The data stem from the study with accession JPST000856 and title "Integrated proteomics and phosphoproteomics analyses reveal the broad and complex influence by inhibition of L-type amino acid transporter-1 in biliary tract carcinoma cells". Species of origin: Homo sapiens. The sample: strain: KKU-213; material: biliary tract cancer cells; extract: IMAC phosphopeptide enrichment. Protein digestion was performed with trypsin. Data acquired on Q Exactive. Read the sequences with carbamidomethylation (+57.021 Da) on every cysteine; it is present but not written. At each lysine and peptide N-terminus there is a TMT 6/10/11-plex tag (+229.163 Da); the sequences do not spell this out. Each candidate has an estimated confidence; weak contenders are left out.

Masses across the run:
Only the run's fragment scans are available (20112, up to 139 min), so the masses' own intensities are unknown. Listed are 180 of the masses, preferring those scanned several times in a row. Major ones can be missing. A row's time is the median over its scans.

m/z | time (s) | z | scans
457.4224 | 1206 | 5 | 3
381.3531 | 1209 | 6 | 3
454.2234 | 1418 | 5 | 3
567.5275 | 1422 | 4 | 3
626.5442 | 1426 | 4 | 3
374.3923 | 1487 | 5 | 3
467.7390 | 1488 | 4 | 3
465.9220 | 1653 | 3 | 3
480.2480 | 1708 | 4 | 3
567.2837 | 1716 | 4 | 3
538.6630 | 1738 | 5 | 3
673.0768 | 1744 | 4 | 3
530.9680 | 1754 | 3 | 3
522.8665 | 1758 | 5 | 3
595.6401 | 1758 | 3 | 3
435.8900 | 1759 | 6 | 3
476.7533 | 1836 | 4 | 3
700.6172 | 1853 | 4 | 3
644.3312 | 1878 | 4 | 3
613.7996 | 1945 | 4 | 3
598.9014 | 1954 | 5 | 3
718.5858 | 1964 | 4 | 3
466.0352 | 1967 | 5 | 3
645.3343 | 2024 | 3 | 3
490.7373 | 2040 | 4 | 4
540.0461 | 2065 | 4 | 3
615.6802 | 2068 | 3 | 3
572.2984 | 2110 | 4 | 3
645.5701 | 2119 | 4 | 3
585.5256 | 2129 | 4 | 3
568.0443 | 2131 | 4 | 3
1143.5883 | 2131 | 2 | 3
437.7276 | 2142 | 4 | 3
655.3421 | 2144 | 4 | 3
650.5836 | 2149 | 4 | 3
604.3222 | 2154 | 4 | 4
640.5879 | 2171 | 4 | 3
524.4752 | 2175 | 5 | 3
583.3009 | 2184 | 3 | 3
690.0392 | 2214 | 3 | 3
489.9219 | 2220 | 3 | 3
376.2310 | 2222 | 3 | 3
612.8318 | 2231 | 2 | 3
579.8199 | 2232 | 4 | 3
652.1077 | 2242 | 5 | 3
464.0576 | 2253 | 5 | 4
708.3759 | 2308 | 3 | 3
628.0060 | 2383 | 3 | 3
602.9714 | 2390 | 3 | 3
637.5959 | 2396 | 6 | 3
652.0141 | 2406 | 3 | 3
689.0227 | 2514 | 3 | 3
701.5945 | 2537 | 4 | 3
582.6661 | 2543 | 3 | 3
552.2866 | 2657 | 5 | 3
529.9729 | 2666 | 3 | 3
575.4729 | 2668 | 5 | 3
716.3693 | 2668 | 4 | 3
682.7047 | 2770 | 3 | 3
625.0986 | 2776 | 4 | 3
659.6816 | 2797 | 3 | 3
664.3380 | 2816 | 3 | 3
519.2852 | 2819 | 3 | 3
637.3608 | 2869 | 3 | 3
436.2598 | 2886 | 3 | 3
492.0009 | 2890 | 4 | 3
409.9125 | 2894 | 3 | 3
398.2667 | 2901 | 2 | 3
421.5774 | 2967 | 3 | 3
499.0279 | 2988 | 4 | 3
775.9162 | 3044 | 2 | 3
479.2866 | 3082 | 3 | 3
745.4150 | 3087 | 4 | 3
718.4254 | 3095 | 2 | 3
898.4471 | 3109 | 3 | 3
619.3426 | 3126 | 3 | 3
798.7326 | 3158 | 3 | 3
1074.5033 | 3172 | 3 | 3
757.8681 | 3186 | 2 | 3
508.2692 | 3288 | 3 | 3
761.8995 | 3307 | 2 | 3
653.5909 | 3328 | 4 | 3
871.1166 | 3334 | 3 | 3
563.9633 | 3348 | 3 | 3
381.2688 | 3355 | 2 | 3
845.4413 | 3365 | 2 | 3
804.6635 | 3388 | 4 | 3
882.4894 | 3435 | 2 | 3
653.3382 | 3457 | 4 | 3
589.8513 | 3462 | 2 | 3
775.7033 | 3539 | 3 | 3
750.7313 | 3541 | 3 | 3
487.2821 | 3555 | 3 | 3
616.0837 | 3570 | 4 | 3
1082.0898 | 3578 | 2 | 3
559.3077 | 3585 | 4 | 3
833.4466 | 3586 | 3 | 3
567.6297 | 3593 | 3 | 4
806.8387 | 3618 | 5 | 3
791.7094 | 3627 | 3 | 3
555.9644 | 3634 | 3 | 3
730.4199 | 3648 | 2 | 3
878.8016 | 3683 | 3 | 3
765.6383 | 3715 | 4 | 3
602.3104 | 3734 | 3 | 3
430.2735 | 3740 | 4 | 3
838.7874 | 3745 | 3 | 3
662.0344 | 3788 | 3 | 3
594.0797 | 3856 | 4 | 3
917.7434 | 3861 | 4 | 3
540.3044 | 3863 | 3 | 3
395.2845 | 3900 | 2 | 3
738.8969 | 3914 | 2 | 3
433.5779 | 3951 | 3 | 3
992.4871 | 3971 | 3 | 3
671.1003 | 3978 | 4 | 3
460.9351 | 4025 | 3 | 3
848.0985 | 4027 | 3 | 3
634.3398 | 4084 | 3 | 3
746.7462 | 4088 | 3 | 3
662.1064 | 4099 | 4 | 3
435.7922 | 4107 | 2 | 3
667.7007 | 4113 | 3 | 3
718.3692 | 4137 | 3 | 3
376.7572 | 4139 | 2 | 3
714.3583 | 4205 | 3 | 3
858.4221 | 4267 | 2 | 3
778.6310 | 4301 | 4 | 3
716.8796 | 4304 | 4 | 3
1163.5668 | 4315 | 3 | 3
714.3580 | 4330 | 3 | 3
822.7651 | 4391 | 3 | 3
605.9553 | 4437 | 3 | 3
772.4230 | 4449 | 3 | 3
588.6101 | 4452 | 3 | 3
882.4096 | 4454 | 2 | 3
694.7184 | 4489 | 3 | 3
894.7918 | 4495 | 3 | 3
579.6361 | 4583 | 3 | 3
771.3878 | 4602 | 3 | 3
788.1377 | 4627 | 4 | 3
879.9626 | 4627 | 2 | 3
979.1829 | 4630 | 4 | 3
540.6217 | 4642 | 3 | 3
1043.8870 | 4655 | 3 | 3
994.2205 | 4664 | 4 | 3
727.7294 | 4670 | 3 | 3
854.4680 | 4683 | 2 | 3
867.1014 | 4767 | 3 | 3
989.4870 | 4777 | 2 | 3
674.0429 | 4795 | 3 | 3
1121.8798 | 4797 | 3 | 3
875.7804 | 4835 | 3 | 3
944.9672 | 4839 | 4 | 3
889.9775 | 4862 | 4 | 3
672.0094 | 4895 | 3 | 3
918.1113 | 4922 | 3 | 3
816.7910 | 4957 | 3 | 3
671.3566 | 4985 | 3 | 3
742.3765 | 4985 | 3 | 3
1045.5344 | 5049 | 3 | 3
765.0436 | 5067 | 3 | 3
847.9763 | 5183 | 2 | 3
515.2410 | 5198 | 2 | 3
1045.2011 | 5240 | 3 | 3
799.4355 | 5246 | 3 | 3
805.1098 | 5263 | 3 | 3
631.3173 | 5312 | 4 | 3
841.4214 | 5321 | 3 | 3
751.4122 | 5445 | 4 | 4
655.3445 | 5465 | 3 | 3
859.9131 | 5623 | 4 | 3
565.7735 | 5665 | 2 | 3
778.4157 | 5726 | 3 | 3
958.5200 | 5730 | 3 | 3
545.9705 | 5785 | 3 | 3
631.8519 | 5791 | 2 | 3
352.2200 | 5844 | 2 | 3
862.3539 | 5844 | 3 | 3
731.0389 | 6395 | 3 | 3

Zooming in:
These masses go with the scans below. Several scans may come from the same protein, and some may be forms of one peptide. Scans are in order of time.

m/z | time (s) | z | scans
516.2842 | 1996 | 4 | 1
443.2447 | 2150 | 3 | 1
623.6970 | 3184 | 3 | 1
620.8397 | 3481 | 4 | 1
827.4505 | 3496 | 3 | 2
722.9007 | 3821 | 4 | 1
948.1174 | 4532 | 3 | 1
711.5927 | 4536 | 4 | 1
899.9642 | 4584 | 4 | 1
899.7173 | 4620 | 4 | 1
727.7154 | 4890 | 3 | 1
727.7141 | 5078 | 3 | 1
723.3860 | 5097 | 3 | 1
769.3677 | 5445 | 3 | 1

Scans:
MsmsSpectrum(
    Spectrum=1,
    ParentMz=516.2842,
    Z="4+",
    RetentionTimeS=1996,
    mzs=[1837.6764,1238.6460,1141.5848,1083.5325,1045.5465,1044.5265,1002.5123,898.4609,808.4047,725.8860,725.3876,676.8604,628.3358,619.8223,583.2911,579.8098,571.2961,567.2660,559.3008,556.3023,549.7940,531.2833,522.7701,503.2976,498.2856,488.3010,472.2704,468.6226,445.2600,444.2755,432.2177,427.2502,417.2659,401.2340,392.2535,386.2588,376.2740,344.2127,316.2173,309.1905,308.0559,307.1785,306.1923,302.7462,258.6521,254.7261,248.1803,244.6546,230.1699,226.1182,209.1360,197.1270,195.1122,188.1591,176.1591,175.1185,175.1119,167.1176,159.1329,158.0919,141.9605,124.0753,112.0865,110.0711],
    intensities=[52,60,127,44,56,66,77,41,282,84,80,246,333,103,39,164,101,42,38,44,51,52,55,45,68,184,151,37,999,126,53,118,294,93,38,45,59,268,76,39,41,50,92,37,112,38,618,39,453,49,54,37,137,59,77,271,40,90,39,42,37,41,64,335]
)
First choice: NTAPPPPPPRPQPSHSR
Estimated confidence: 99%
Fragment annotation: imm H 110.0711, imm R-NH3 112.0865, y1-NH3 158.0919, int PP-CO 167.1176, y1 175.1185, int PP 195.1122, int PQ 226.1182, tag ion 230.1699, a1 316.2173, b1 344.2127, a2 417.2659, b2-H2O 427.2502, b2 445.2600, a3 488.3010, b3-H2O 498.2856, y9-NH3^2+ 522.7701, y9^2+ 531.2833, y10-NH3^2+ 571.2961, y10^2+ 579.8098, y5 583.2911, y11-NH3^2+ 619.8223, y11^2+ 628.3358, y12^2+ 676.8604, y13^2+ 725.3876, y13^2+ isotope 725.8860, y7 808.4047, y9-NH3 1044.5265, y10-NH3 1141.5848, y11-NH3 1238.6460

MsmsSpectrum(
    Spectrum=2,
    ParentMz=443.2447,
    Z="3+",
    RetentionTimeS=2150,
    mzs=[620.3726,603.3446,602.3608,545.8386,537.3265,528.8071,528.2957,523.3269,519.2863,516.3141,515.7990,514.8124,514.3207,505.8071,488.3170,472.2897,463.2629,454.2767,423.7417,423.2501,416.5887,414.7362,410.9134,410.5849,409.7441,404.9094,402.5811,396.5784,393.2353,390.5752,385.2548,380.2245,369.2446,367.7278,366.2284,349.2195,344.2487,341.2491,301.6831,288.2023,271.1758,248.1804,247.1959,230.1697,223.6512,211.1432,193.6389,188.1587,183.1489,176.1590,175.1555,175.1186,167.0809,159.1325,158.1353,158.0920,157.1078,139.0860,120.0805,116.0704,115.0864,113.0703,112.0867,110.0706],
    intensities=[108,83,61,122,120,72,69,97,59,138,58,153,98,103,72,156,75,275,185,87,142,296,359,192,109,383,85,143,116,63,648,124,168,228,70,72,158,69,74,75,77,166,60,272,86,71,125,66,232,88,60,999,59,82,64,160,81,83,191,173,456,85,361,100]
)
First choice: RFSRS[Phospho]PIR
Estimated confidence: 90%
Other possibilities: RFS[Phospho]RSPIR (5%)
Too few site-determining ions to place the modification firmly.
Fragment annotation (first sequence): imm R-NH3 112.0867, imm F 120.0805, y1-H2O 157.1078, y1-NH3 158.0920, y1 175.1186, b1^2+ 193.6389, tag ion 230.1697, y2-NH3 271.1758, y2 288.2023, b3-H2O^2+ 301.6831, b4-NH3^2+ 380.2245, y3 385.2548, precursor-H3PO4^3+ 410.5849, b5-H3PO4^2+ 423.2501, y4-H3PO4 454.2767, b2-NH3 516.3141, b3-H2O 602.3608, b3-NH3 603.3446, b3 620.3726

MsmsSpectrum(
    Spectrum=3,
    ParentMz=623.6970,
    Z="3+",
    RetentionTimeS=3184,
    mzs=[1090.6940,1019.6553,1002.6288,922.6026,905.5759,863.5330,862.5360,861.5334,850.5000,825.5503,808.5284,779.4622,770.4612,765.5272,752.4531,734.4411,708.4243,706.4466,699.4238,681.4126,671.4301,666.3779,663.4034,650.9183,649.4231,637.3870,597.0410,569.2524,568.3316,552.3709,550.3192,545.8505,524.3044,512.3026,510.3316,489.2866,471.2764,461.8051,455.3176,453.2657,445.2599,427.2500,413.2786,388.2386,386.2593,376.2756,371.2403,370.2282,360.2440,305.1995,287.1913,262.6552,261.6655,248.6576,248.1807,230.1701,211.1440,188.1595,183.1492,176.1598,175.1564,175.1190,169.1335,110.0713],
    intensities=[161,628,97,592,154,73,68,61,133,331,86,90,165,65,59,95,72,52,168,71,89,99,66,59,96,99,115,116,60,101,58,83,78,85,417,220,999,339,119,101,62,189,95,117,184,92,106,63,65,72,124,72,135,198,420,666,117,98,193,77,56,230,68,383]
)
First choice: GTT[Phospho]PLAPPPKPVR
Estimated confidence: 95%
Fragment annotation: y1 175.1190, int PL-CO 183.1492, int PL 211.1440, tag ion 230.1701, b1 287.1913, a2 360.2440, b2-H2O 370.2282, y3 371.2403, b2 388.2386, y5^2+ 413.2786, int PK 455.3176, y6^2+ 461.8051, b3-H3PO4 471.2764, y7^2+ 510.3316, y8^2+ 545.8505, int PPK 552.3709, b4-H3PO4 568.3316, b3 569.2524, int PPPK 649.4231, y10^2+ 650.9183, b5-H3PO4 681.4126, b6-H3PO4 752.4531, y5-NH3 808.5284, y5 825.5503, y6-NH3 905.5759, y6 922.6026, y7-NH3 1002.6288, y7 1019.6553, y8 1090.6940

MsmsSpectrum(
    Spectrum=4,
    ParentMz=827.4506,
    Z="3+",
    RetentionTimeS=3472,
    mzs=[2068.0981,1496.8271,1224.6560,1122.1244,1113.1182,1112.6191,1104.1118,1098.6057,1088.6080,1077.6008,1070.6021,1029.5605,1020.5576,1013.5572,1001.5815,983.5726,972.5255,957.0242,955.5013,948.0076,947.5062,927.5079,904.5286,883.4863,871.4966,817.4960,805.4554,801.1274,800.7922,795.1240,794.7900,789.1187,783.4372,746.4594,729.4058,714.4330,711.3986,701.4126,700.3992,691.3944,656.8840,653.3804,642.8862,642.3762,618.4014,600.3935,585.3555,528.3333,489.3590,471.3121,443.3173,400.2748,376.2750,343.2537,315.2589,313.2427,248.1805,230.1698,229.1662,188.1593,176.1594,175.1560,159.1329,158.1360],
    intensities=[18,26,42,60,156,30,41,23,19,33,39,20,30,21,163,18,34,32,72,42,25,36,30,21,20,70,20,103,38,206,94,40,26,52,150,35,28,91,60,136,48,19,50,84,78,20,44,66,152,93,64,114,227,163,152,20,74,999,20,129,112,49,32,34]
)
First choice: LGAGGGSPEKS[Phospho]PSAQELK
Estimated confidence: 99%
Fragment annotation: tag ion 230.1698, a1 315.2589, b1 343.2537, y1 376.2750, b2 400.2748, a3 443.3173, b3 471.3121, y2 489.3590, b4 528.3333, b5 585.3555, y3-H2O 600.3935, y3 618.4014, b6 642.3762, b10^2+ 656.8840, b11-H3PO4^2+ 691.3944, a7 701.4126, b7-H2O 711.3986, y9-H3PO4^2+ 714.4330, b7 729.4058, y4 746.4594, b13-H3PO4^2+ 783.4372, precursor-H3PO4^3+ 794.7900, precursor-H3PO4^3+ isotope 795.1240, y5 817.4960, y6 904.5286, a9 927.5079, b16-H3PO4^2+ 947.5062, b16-H3PO4^2+ isotope 948.0076, b9 955.5013, y7-H2O 983.5726, y7 1001.5815, y17-H3PO4^2+ 1020.5576, y8-H3PO4 1070.6021

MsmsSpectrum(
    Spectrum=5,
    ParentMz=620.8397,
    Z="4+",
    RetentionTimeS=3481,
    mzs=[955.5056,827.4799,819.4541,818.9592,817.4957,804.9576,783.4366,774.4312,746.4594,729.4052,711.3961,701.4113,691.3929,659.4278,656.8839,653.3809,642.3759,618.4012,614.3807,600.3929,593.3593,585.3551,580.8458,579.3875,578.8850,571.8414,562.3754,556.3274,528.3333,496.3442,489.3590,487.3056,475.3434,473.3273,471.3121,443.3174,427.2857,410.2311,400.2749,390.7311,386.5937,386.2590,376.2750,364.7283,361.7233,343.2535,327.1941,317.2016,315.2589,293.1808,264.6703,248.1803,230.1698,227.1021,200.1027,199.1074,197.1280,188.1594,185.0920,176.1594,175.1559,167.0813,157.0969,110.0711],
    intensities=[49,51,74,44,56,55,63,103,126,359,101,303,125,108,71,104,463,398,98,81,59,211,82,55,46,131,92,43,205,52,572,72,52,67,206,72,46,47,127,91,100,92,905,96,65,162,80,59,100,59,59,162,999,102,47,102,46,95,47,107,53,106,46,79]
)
Same neutral mass as scan 4, at another charge and at about the same time. Recurring here: that scan's b7, b9, b10^2+, y1, y2, y3, y4 and y5.
First choice: LGAGGGSPEKS[Phospho]PSAQELK
Estimated confidence: 90%
Other possibilities: LGAGGGSPEKSPS[Phospho]AQELK (5%)
Too few site-determining ions to place the modification firmly.
Fragment annotation (first sequence): int SP-CO 157.0969, int SP-H2O 167.0813, int SP 185.0920, int PE-CO 199.1074, int AQ 200.1027, int PE 227.1021, tag ion 230.1698, a1 315.2589, b1 343.2535, y4-H2O^2+ 364.7283, y1 376.2750, b2 400.2749, a3 443.3174, b3 471.3121, int EK 487.3056, y2 489.3590, b4 528.3333, b5 585.3551, y3-H2O 600.3929, a6 614.3807, y3 618.4012, b6 642.3759, b10^2+ 656.8839, b11-H3PO4^2+ 691.3929, a7 701.4113, b7-H2O 711.3961, b7 729.4052, y4 746.4594, b13-H3PO4^2+ 783.4366, y5 817.4957, b14-H3PO4^2+ 818.9592, b14-H3PO4^2+ isotope 819.4541, y11-H3PO4^2+ 827.4799, b9 955.5056

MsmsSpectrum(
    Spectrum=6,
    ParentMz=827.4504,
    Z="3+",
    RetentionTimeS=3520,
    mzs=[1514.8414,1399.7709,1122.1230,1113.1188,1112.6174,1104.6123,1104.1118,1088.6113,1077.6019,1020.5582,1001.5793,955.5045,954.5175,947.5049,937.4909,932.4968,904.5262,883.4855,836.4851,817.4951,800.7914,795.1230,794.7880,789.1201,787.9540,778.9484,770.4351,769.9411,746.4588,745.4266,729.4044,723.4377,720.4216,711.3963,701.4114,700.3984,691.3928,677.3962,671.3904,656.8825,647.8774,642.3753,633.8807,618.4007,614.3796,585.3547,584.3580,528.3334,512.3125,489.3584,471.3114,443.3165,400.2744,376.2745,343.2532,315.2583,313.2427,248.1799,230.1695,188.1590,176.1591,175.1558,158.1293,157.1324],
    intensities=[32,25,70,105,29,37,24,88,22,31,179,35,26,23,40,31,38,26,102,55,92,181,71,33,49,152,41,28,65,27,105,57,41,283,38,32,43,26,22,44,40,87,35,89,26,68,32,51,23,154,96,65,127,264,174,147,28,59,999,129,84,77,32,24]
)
Same neutral mass as scan 5, at another charge. A modification may sit on another residue here, which would move the fragments between the two sites. The peaks in common include scan 5's b4, b5, b6, y1, y2, y3, y4 and y5.
First choice: LGAGGGS[Phospho]PEKSPSAQELK
Estimated confidence: 98%
Fragment annotation: tag ion 230.1695, a1 315.2583, b1 343.2532, y1 376.2745, b2 400.2744, a3 443.3165, b3 471.3114, y2 489.3584, b4 528.3334, int PEK 584.3580, b5 585.3547, a6 614.3796, y3 618.4007, b6 642.3753, b10-H3PO4^2+ 647.8774, int PEKS 671.3904, b11-H3PO4^2+ 691.3928, b7-H3PO4 711.3963, y9^2+ 723.4377, y4 746.4588, y10-H2O^2+ 778.9484, y10^2+ 787.9540, precursor-H3PO4^3+ 794.7880, precursor-H3PO4^3+ isotope 795.1230, y5 817.4951, y11^2+ 836.4851, y6 904.5262, b9-H3PO4 937.4909, b16-H3PO4^2+ 947.5049, y7 1001.5793, y17-H3PO4^2+ 1020.5582, y8 1088.6113

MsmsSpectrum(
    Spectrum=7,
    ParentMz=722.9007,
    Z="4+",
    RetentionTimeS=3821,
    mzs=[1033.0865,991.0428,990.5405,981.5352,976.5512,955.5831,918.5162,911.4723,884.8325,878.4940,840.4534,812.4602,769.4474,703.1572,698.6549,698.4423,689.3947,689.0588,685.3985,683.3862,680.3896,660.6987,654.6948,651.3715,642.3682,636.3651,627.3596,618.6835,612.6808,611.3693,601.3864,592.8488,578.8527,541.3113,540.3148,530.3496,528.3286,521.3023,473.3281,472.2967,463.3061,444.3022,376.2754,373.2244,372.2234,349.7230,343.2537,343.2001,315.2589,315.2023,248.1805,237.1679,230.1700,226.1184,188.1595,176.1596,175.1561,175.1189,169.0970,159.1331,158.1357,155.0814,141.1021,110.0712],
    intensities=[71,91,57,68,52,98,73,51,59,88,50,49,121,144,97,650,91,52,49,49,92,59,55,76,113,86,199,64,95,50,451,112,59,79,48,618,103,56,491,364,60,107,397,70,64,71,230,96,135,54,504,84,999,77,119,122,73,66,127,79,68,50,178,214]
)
First choice: LEPKEESPT[Phospho]RIN[Deamidated]GSIPAGPK
Estimated confidence: 65%
Other possibilities: LEPKEES[Phospho]PTRINGSIPAGPK at M+1 (25%)
Fragment annotation (first sequence): int PA-CO 141.1021, int GP 155.0814, int PA 169.0970, int PAG 226.1184, tag ion 230.1700, y2^2+ 237.1679, a1 315.2589, b1 343.2537, y5^2+ 349.7230, y1 376.2754, a2 444.3022, b2 472.2967, y2 473.3281, b5^2+ 528.3286, y3 530.3496, b6^2+ 592.8488, y4 601.3864, b7-H2O^2+ 627.3596, b7^2+ 636.3651, y5 698.4423, b12-H3PO4^2+ 918.5162, y8 955.5831, b14-H3PO4^2+ 990.5405, b14-H3PO4^2+ isotope 991.0428

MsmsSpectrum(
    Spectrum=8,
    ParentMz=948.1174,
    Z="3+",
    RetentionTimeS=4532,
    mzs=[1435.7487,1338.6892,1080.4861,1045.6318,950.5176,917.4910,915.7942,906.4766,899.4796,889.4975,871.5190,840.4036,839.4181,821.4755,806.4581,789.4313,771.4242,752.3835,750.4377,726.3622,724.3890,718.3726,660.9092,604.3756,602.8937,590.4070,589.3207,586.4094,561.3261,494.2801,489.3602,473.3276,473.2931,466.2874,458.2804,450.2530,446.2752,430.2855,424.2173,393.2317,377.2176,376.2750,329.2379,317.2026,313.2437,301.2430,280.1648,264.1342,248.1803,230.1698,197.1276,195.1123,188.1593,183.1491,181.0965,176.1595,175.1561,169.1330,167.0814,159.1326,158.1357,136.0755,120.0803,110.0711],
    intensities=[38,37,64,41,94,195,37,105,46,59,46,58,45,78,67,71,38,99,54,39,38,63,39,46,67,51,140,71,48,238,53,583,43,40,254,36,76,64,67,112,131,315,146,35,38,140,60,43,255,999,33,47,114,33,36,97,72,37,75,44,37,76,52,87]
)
First choice: VEMYSGS[Phospho]DDDDDFNKLPK
Estimated confidence: 90%
Other possibilities: VEMYS[Phospho]GSDDDDDFNKLPK (10%)
Too few site-determining ions to place the modification firmly.
Fragment annotation (first sequence): imm F 120.0803, imm Y 136.0755, tag ion 230.1698, a1 301.2430, b1 329.2379, y1 376.2750, a2 430.2855, b2 458.2804, y2 473.3276, a3 561.3261, y3 586.4094, b3 589.3207, y6^2+ 602.8937, a4 724.3890, b4 752.3835, b5 839.4181, b8-H3PO4 1080.4861

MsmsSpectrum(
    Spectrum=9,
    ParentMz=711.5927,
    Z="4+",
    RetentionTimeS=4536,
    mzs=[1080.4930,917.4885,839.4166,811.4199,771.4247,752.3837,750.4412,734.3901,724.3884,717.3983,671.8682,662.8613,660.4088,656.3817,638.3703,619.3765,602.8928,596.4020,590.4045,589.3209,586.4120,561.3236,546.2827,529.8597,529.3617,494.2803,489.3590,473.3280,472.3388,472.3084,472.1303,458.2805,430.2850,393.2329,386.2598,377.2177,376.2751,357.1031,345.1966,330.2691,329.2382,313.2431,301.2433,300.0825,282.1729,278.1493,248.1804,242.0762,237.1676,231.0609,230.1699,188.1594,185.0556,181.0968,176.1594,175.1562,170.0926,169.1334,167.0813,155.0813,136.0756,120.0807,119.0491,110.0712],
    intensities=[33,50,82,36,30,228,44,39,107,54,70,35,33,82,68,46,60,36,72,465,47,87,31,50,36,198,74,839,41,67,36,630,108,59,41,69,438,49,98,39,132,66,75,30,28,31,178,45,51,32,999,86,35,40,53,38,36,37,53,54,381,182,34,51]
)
First choice: VEMYSGS[Phospho]DDDDDFNKLPK at M+1
Estimated confidence: 90%
Other possibilities: VEMYS[Phospho]GSDDDDDFNKLPK at M+1 (5%)
Too few site-determining ions to place the modification firmly.
Fragment annotation (first sequence): imm F 120.0807, imm Y 136.0756, tag ion 230.1699, int DD 231.0609, y2^2+ 237.1676, a1 301.2433, b1 329.2382, y1 376.2751, a2 430.2850, b2 458.2805, int NK 472.3084, y4^2+ 472.3388, y2 473.3280, y5^2+ 529.3617, y5^2+ isotope 529.8597, a3 561.3236, y3 586.4120, b3 589.3209, y6^2+ 602.8928, int FNK 619.3765, y7^2+ 660.4088, a4 724.3884, b4 752.3837, a5 811.4199, b5 839.4166, b8-H3PO4 1080.4930

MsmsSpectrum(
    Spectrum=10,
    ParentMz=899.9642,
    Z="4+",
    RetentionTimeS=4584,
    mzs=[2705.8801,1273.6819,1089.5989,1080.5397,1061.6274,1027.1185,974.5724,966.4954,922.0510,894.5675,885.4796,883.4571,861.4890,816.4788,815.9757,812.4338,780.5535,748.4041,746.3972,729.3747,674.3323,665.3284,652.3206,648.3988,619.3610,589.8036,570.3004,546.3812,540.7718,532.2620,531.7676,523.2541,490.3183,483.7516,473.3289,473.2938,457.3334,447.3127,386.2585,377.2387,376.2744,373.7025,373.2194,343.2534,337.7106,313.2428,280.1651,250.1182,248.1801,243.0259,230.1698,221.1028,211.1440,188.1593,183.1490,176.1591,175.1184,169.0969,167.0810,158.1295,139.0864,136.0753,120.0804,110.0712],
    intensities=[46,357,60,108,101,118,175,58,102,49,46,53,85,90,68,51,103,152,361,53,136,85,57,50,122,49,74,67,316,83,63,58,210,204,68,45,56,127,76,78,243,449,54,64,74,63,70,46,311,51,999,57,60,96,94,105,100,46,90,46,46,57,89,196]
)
First choice: RTGSDHT[Phospho]NPTS[Phospho]PLLVKPSDLLEENK at M+1
Estimated confidence: 95%
Fragment annotation: imm H 110.0712, int PL-CO 183.1490, int PL 211.1440, tag ion 230.1698, b5^2+ 373.7025, y1 376.2744, int VK 457.3334, y2-NH3 473.2938, b7-H3PO4^2+ 483.7516, y2 490.3183, b8-H3PO4^2+ 540.7718, y3 619.3610, b5-NH3 729.3747, b5 746.3972, y4 748.4041, int PLLVK 780.5535, y10^2+ 815.9757, y10^2+ isotope 816.4788, y5 861.4890, b6 883.4571, y12^2+ 922.0510, b7-H3PO4 966.4954, y6 974.5724, y14^2+ 1027.1185, y15-H3PO4^2+ 1061.6274, b8-H3PO4 1080.5397, y7 1089.5989, y9 1273.6819

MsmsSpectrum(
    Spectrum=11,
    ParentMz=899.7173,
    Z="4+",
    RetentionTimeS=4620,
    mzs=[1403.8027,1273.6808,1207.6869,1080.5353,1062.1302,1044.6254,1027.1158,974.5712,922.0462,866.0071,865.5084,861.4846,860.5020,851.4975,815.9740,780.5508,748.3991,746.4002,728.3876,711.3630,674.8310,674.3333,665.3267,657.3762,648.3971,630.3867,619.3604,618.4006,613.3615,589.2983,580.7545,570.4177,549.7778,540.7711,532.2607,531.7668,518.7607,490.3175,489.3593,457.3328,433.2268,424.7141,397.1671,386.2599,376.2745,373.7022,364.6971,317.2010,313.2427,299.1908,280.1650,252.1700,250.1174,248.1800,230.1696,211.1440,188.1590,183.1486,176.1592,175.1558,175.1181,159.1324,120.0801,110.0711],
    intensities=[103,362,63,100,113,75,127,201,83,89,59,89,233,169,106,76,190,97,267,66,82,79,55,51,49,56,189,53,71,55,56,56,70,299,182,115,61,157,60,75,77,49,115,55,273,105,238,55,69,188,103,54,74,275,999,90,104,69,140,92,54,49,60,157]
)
First choice: RTGS[Phospho]DHTNPTS[Phospho]PLLVKPSDLLEENK
Estimated confidence: 60%
Other possibilities: RT[Phospho]GSDHTNPTS[Phospho]PLLVKPSDLLEENK (25%); RTGSDHT[Phospho]NPTS[Phospho]PLLVKPSDLLEENK (5%)
Too few site-determining ions to place the modification firmly.
Fragment annotation (first sequence): imm H 110.0711, tag ion 230.1696, b5-H3PO4^2+ 364.6971, y1 376.2745, b6-H3PO4^2+ 433.2268, y2 490.3175, b8-H3PO4^2+ 540.7711, int LVK 570.4177, b8-H2O^2+ 580.7545, b9-H3PO4^2+ 589.2983, b4-H3PO4 613.3615, y3 619.3604, int KPSD 657.3762, b5-H3PO4 728.3876, y4 748.3991, int PLLVK 780.5508, y10^2+ 815.9740, y5 861.4846, y11^2+ 865.5084, y11^2+ isotope 866.0071, y12^2+ 922.0462, y6 974.5712, y14^2+ 1027.1158, b8-H3PO4 1080.5353, y9 1273.6808

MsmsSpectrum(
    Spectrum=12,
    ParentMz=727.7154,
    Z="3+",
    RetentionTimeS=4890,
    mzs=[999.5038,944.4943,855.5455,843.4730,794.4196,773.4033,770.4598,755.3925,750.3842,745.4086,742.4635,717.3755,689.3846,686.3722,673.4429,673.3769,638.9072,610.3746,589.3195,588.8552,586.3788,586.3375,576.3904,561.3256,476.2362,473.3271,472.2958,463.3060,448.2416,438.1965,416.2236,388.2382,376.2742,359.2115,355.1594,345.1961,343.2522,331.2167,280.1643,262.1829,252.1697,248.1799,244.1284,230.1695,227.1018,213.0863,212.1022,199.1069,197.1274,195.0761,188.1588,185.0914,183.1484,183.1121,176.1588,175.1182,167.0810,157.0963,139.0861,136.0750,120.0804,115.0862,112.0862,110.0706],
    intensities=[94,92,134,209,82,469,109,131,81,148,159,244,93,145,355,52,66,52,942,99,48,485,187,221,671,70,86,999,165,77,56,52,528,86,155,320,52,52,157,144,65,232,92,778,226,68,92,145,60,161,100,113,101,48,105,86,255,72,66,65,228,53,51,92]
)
First choice: DMLPSPEQTLS[Phospho]PLSK
Estimated confidence: 99%
Fragment annotation: int PS-CO 157.0963, int PS-H2O 167.0810, int PS 185.0914, int PE-CO 199.1069, int PE 227.1018, tag ion 230.1695, b1 345.1961, int PEQ 355.1594, y1 376.2742, a2 448.2416, y2 463.3060, b2 476.2362, a3 561.3256, y3 576.3904, b3 589.3195, y4 673.4429, b4 686.3722, y5-H3PO4 742.4635, a5 745.4086, b5-H2O 755.3925, b5 773.4033, y6-H3PO4 855.5455, b7 999.5038

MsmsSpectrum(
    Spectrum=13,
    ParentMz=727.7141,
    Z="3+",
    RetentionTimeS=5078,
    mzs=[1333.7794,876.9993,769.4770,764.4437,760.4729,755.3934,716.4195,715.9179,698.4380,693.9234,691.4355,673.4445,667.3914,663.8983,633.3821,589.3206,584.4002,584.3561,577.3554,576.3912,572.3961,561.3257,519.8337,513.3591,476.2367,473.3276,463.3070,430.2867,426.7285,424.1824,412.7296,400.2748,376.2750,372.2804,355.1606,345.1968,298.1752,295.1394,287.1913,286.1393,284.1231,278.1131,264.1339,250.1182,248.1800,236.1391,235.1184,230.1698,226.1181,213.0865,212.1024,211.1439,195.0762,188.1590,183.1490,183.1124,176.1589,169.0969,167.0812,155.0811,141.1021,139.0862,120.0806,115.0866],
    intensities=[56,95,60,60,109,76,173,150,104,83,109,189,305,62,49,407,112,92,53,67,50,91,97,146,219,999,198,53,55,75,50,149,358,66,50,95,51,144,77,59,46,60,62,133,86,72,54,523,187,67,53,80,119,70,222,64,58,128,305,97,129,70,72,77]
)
Same precursor as scan 12, but 3 min later. A modification may sit on another residue here, which would move the fragments between the two sites. Shared peaks include that scan's b1, b2, b3, y1, y2, y3 and y4.
First choice: DMLPS[Phospho]PEQTLSPLSK
Estimated confidence: 95%
Fragment annotation: tag ion 230.1698, int LSP 298.1752, b1 345.1968, int PEQ 355.1606, y1 376.2750, y2 463.3070, b2 476.2367, a3 561.3257, y3 576.3912, b3 589.3206, y4 673.4445, b5-H3PO4 755.3934, y5 760.4729

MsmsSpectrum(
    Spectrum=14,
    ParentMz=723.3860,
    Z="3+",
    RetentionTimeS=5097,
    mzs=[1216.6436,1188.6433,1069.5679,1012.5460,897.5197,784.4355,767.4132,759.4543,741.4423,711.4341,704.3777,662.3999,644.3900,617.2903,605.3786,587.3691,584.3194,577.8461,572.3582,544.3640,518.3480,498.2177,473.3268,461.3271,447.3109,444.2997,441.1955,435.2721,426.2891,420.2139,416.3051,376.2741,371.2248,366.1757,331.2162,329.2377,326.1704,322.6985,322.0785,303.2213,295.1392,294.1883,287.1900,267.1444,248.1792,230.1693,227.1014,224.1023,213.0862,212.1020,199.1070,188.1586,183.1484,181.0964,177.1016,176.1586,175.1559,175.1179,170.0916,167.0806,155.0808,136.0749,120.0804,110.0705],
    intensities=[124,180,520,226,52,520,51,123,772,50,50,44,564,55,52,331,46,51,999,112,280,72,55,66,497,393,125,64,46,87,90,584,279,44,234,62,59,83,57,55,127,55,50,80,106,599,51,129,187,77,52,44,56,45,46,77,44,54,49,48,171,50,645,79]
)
First choice: TIQPDLN[Deamidated]GFIPGS[Phospho]AAK
Estimated confidence: 90%
Fragment annotation: imm F 120.0804, int PG 155.0808, int PD 213.0862, tag ion 230.1693, y4-H3PO4^2+ 294.1883, a1 303.2213, int PGS[Phospho] 322.0785, y5-H3PO4^2+ 322.6985, int PDL 326.1704, b1 331.2162, y6-H3PO4^2+ 371.2248, y1 376.2741, a2 416.3051, y6^2+ 420.2139, b2-H2O 426.2891, int PDLN[Deamidated] 441.1955, b2 444.2997, y2 447.3109, int PDLN[Deamidated]G 498.2177, y3 518.3480, a3 544.3640, b3 572.3582, y4-H3PO4 587.3691, y5-H3PO4 644.3900, y6-H3PO4 741.4423, b5-NH3 767.4132, b5 784.4355, b6 897.5197, b7 1012.5460, b8 1069.5679, a9 1188.6433, b9 1216.6436

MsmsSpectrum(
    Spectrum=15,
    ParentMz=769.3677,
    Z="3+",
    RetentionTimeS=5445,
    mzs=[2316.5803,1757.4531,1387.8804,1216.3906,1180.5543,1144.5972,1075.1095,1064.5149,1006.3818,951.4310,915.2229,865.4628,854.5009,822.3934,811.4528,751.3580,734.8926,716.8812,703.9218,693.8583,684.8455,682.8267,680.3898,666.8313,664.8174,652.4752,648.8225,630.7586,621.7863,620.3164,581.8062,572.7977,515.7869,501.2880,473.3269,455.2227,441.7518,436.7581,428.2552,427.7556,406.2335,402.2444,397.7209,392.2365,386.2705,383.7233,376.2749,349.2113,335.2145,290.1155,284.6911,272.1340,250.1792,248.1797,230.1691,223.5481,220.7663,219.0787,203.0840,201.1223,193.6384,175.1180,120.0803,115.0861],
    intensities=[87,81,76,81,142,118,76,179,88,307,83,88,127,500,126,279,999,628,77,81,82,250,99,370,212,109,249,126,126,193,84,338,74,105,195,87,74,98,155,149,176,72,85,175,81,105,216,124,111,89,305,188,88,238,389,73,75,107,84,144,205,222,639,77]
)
First choice: RLS[Phospho]ENAFDLEAMSMLNR
Estimated confidence: 99%
Fragment annotation: imm F 120.0803, y1 175.1180, b1^2+ 193.6384, tag ion 230.1691, b2^2+ 250.1792, y2-NH3 272.1340, b3-H3PO4^2+ 284.6911, int AMS 290.1155, b4-H3PO4^2+ 349.2113, b1 386.2705, y3 402.2444, b5-H3PO4^2+ 406.2335, b6-H3PO4^2+ 441.7518, b5^2+ 455.2227, b8-H3PO4^2+ 572.7977, y5 620.3164, b8^2+ 621.7863, b10-H3PO4^2+ 693.8583, y6 751.3580, b5-H3PO4 811.4528, y7 822.3934, y8 951.4310, y9 1064.5149, b8-H3PO4 1144.5972

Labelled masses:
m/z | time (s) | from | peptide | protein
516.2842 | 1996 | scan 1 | NTAPPPPPPRPQPSHSR | REPS1
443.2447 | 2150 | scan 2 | RFSRS[Phospho]PIR (site uncertain) | SON
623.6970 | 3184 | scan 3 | GTT[Phospho]PLAPPPKPVR | REPS1
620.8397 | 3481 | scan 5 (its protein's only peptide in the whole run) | LGAGGGSPEKS[Phospho]PSAQELK (site uncertain) | STUB1 (rests on one peptide)
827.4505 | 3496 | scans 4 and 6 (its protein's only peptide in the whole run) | LGAGGGSPEKS[Phospho]PSAQELK | STUB1 (rests on one peptide)
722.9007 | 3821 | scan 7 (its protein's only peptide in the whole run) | LEPKEESPT[Phospho]RIN[Deamidated]GSIPAGPK (modification uncertain) | SIRT6 (rests on one peptide)
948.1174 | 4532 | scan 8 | VEMYSGS[Phospho]DDDDDFNKLPK (site uncertain) | EIF5B
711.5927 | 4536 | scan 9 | VEMYSGS[Phospho]DDDDDFNKLPK at M+1 (site uncertain) | EIF5B
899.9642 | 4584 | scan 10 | RTGSDHT[Phospho]NPTS[Phospho]PLLVKPSDLLEENK at M+1 | REPS1
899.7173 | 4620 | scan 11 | RTGS[Phospho]DHTNPTS[Phospho]PLLVKPSDLLEENK (site uncertain) | REPS1
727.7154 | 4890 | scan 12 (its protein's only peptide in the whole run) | DMLPSPEQTLS[Phospho]PLSK | COBLL1 (rests on one peptide)
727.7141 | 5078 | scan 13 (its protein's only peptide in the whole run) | DMLPS[Phospho]PEQTLSPLSK | COBLL1 (rests on one peptide)
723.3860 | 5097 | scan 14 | TIQPDLN[Deamidated]GFIPGS[Phospho]AAK | REPS1
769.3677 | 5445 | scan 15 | RLS[Phospho]ENAFDLEAMSMLNR | SON

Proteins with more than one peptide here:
- Scans 1, 3, 10, 11 and 14: 4 peptides of RalBP1-associated Eps domain-containing protein 1 (REPS1, Q96D71). These scans cover residues 295-310, 472-496, 543-559 and 692-704 of its 796 residues.
- Scans 2 and 15: 2 peptides of Protein SON (SON, P18583). These scans cover residues 2027-2034 and 2236-2252 of its 2426 residues.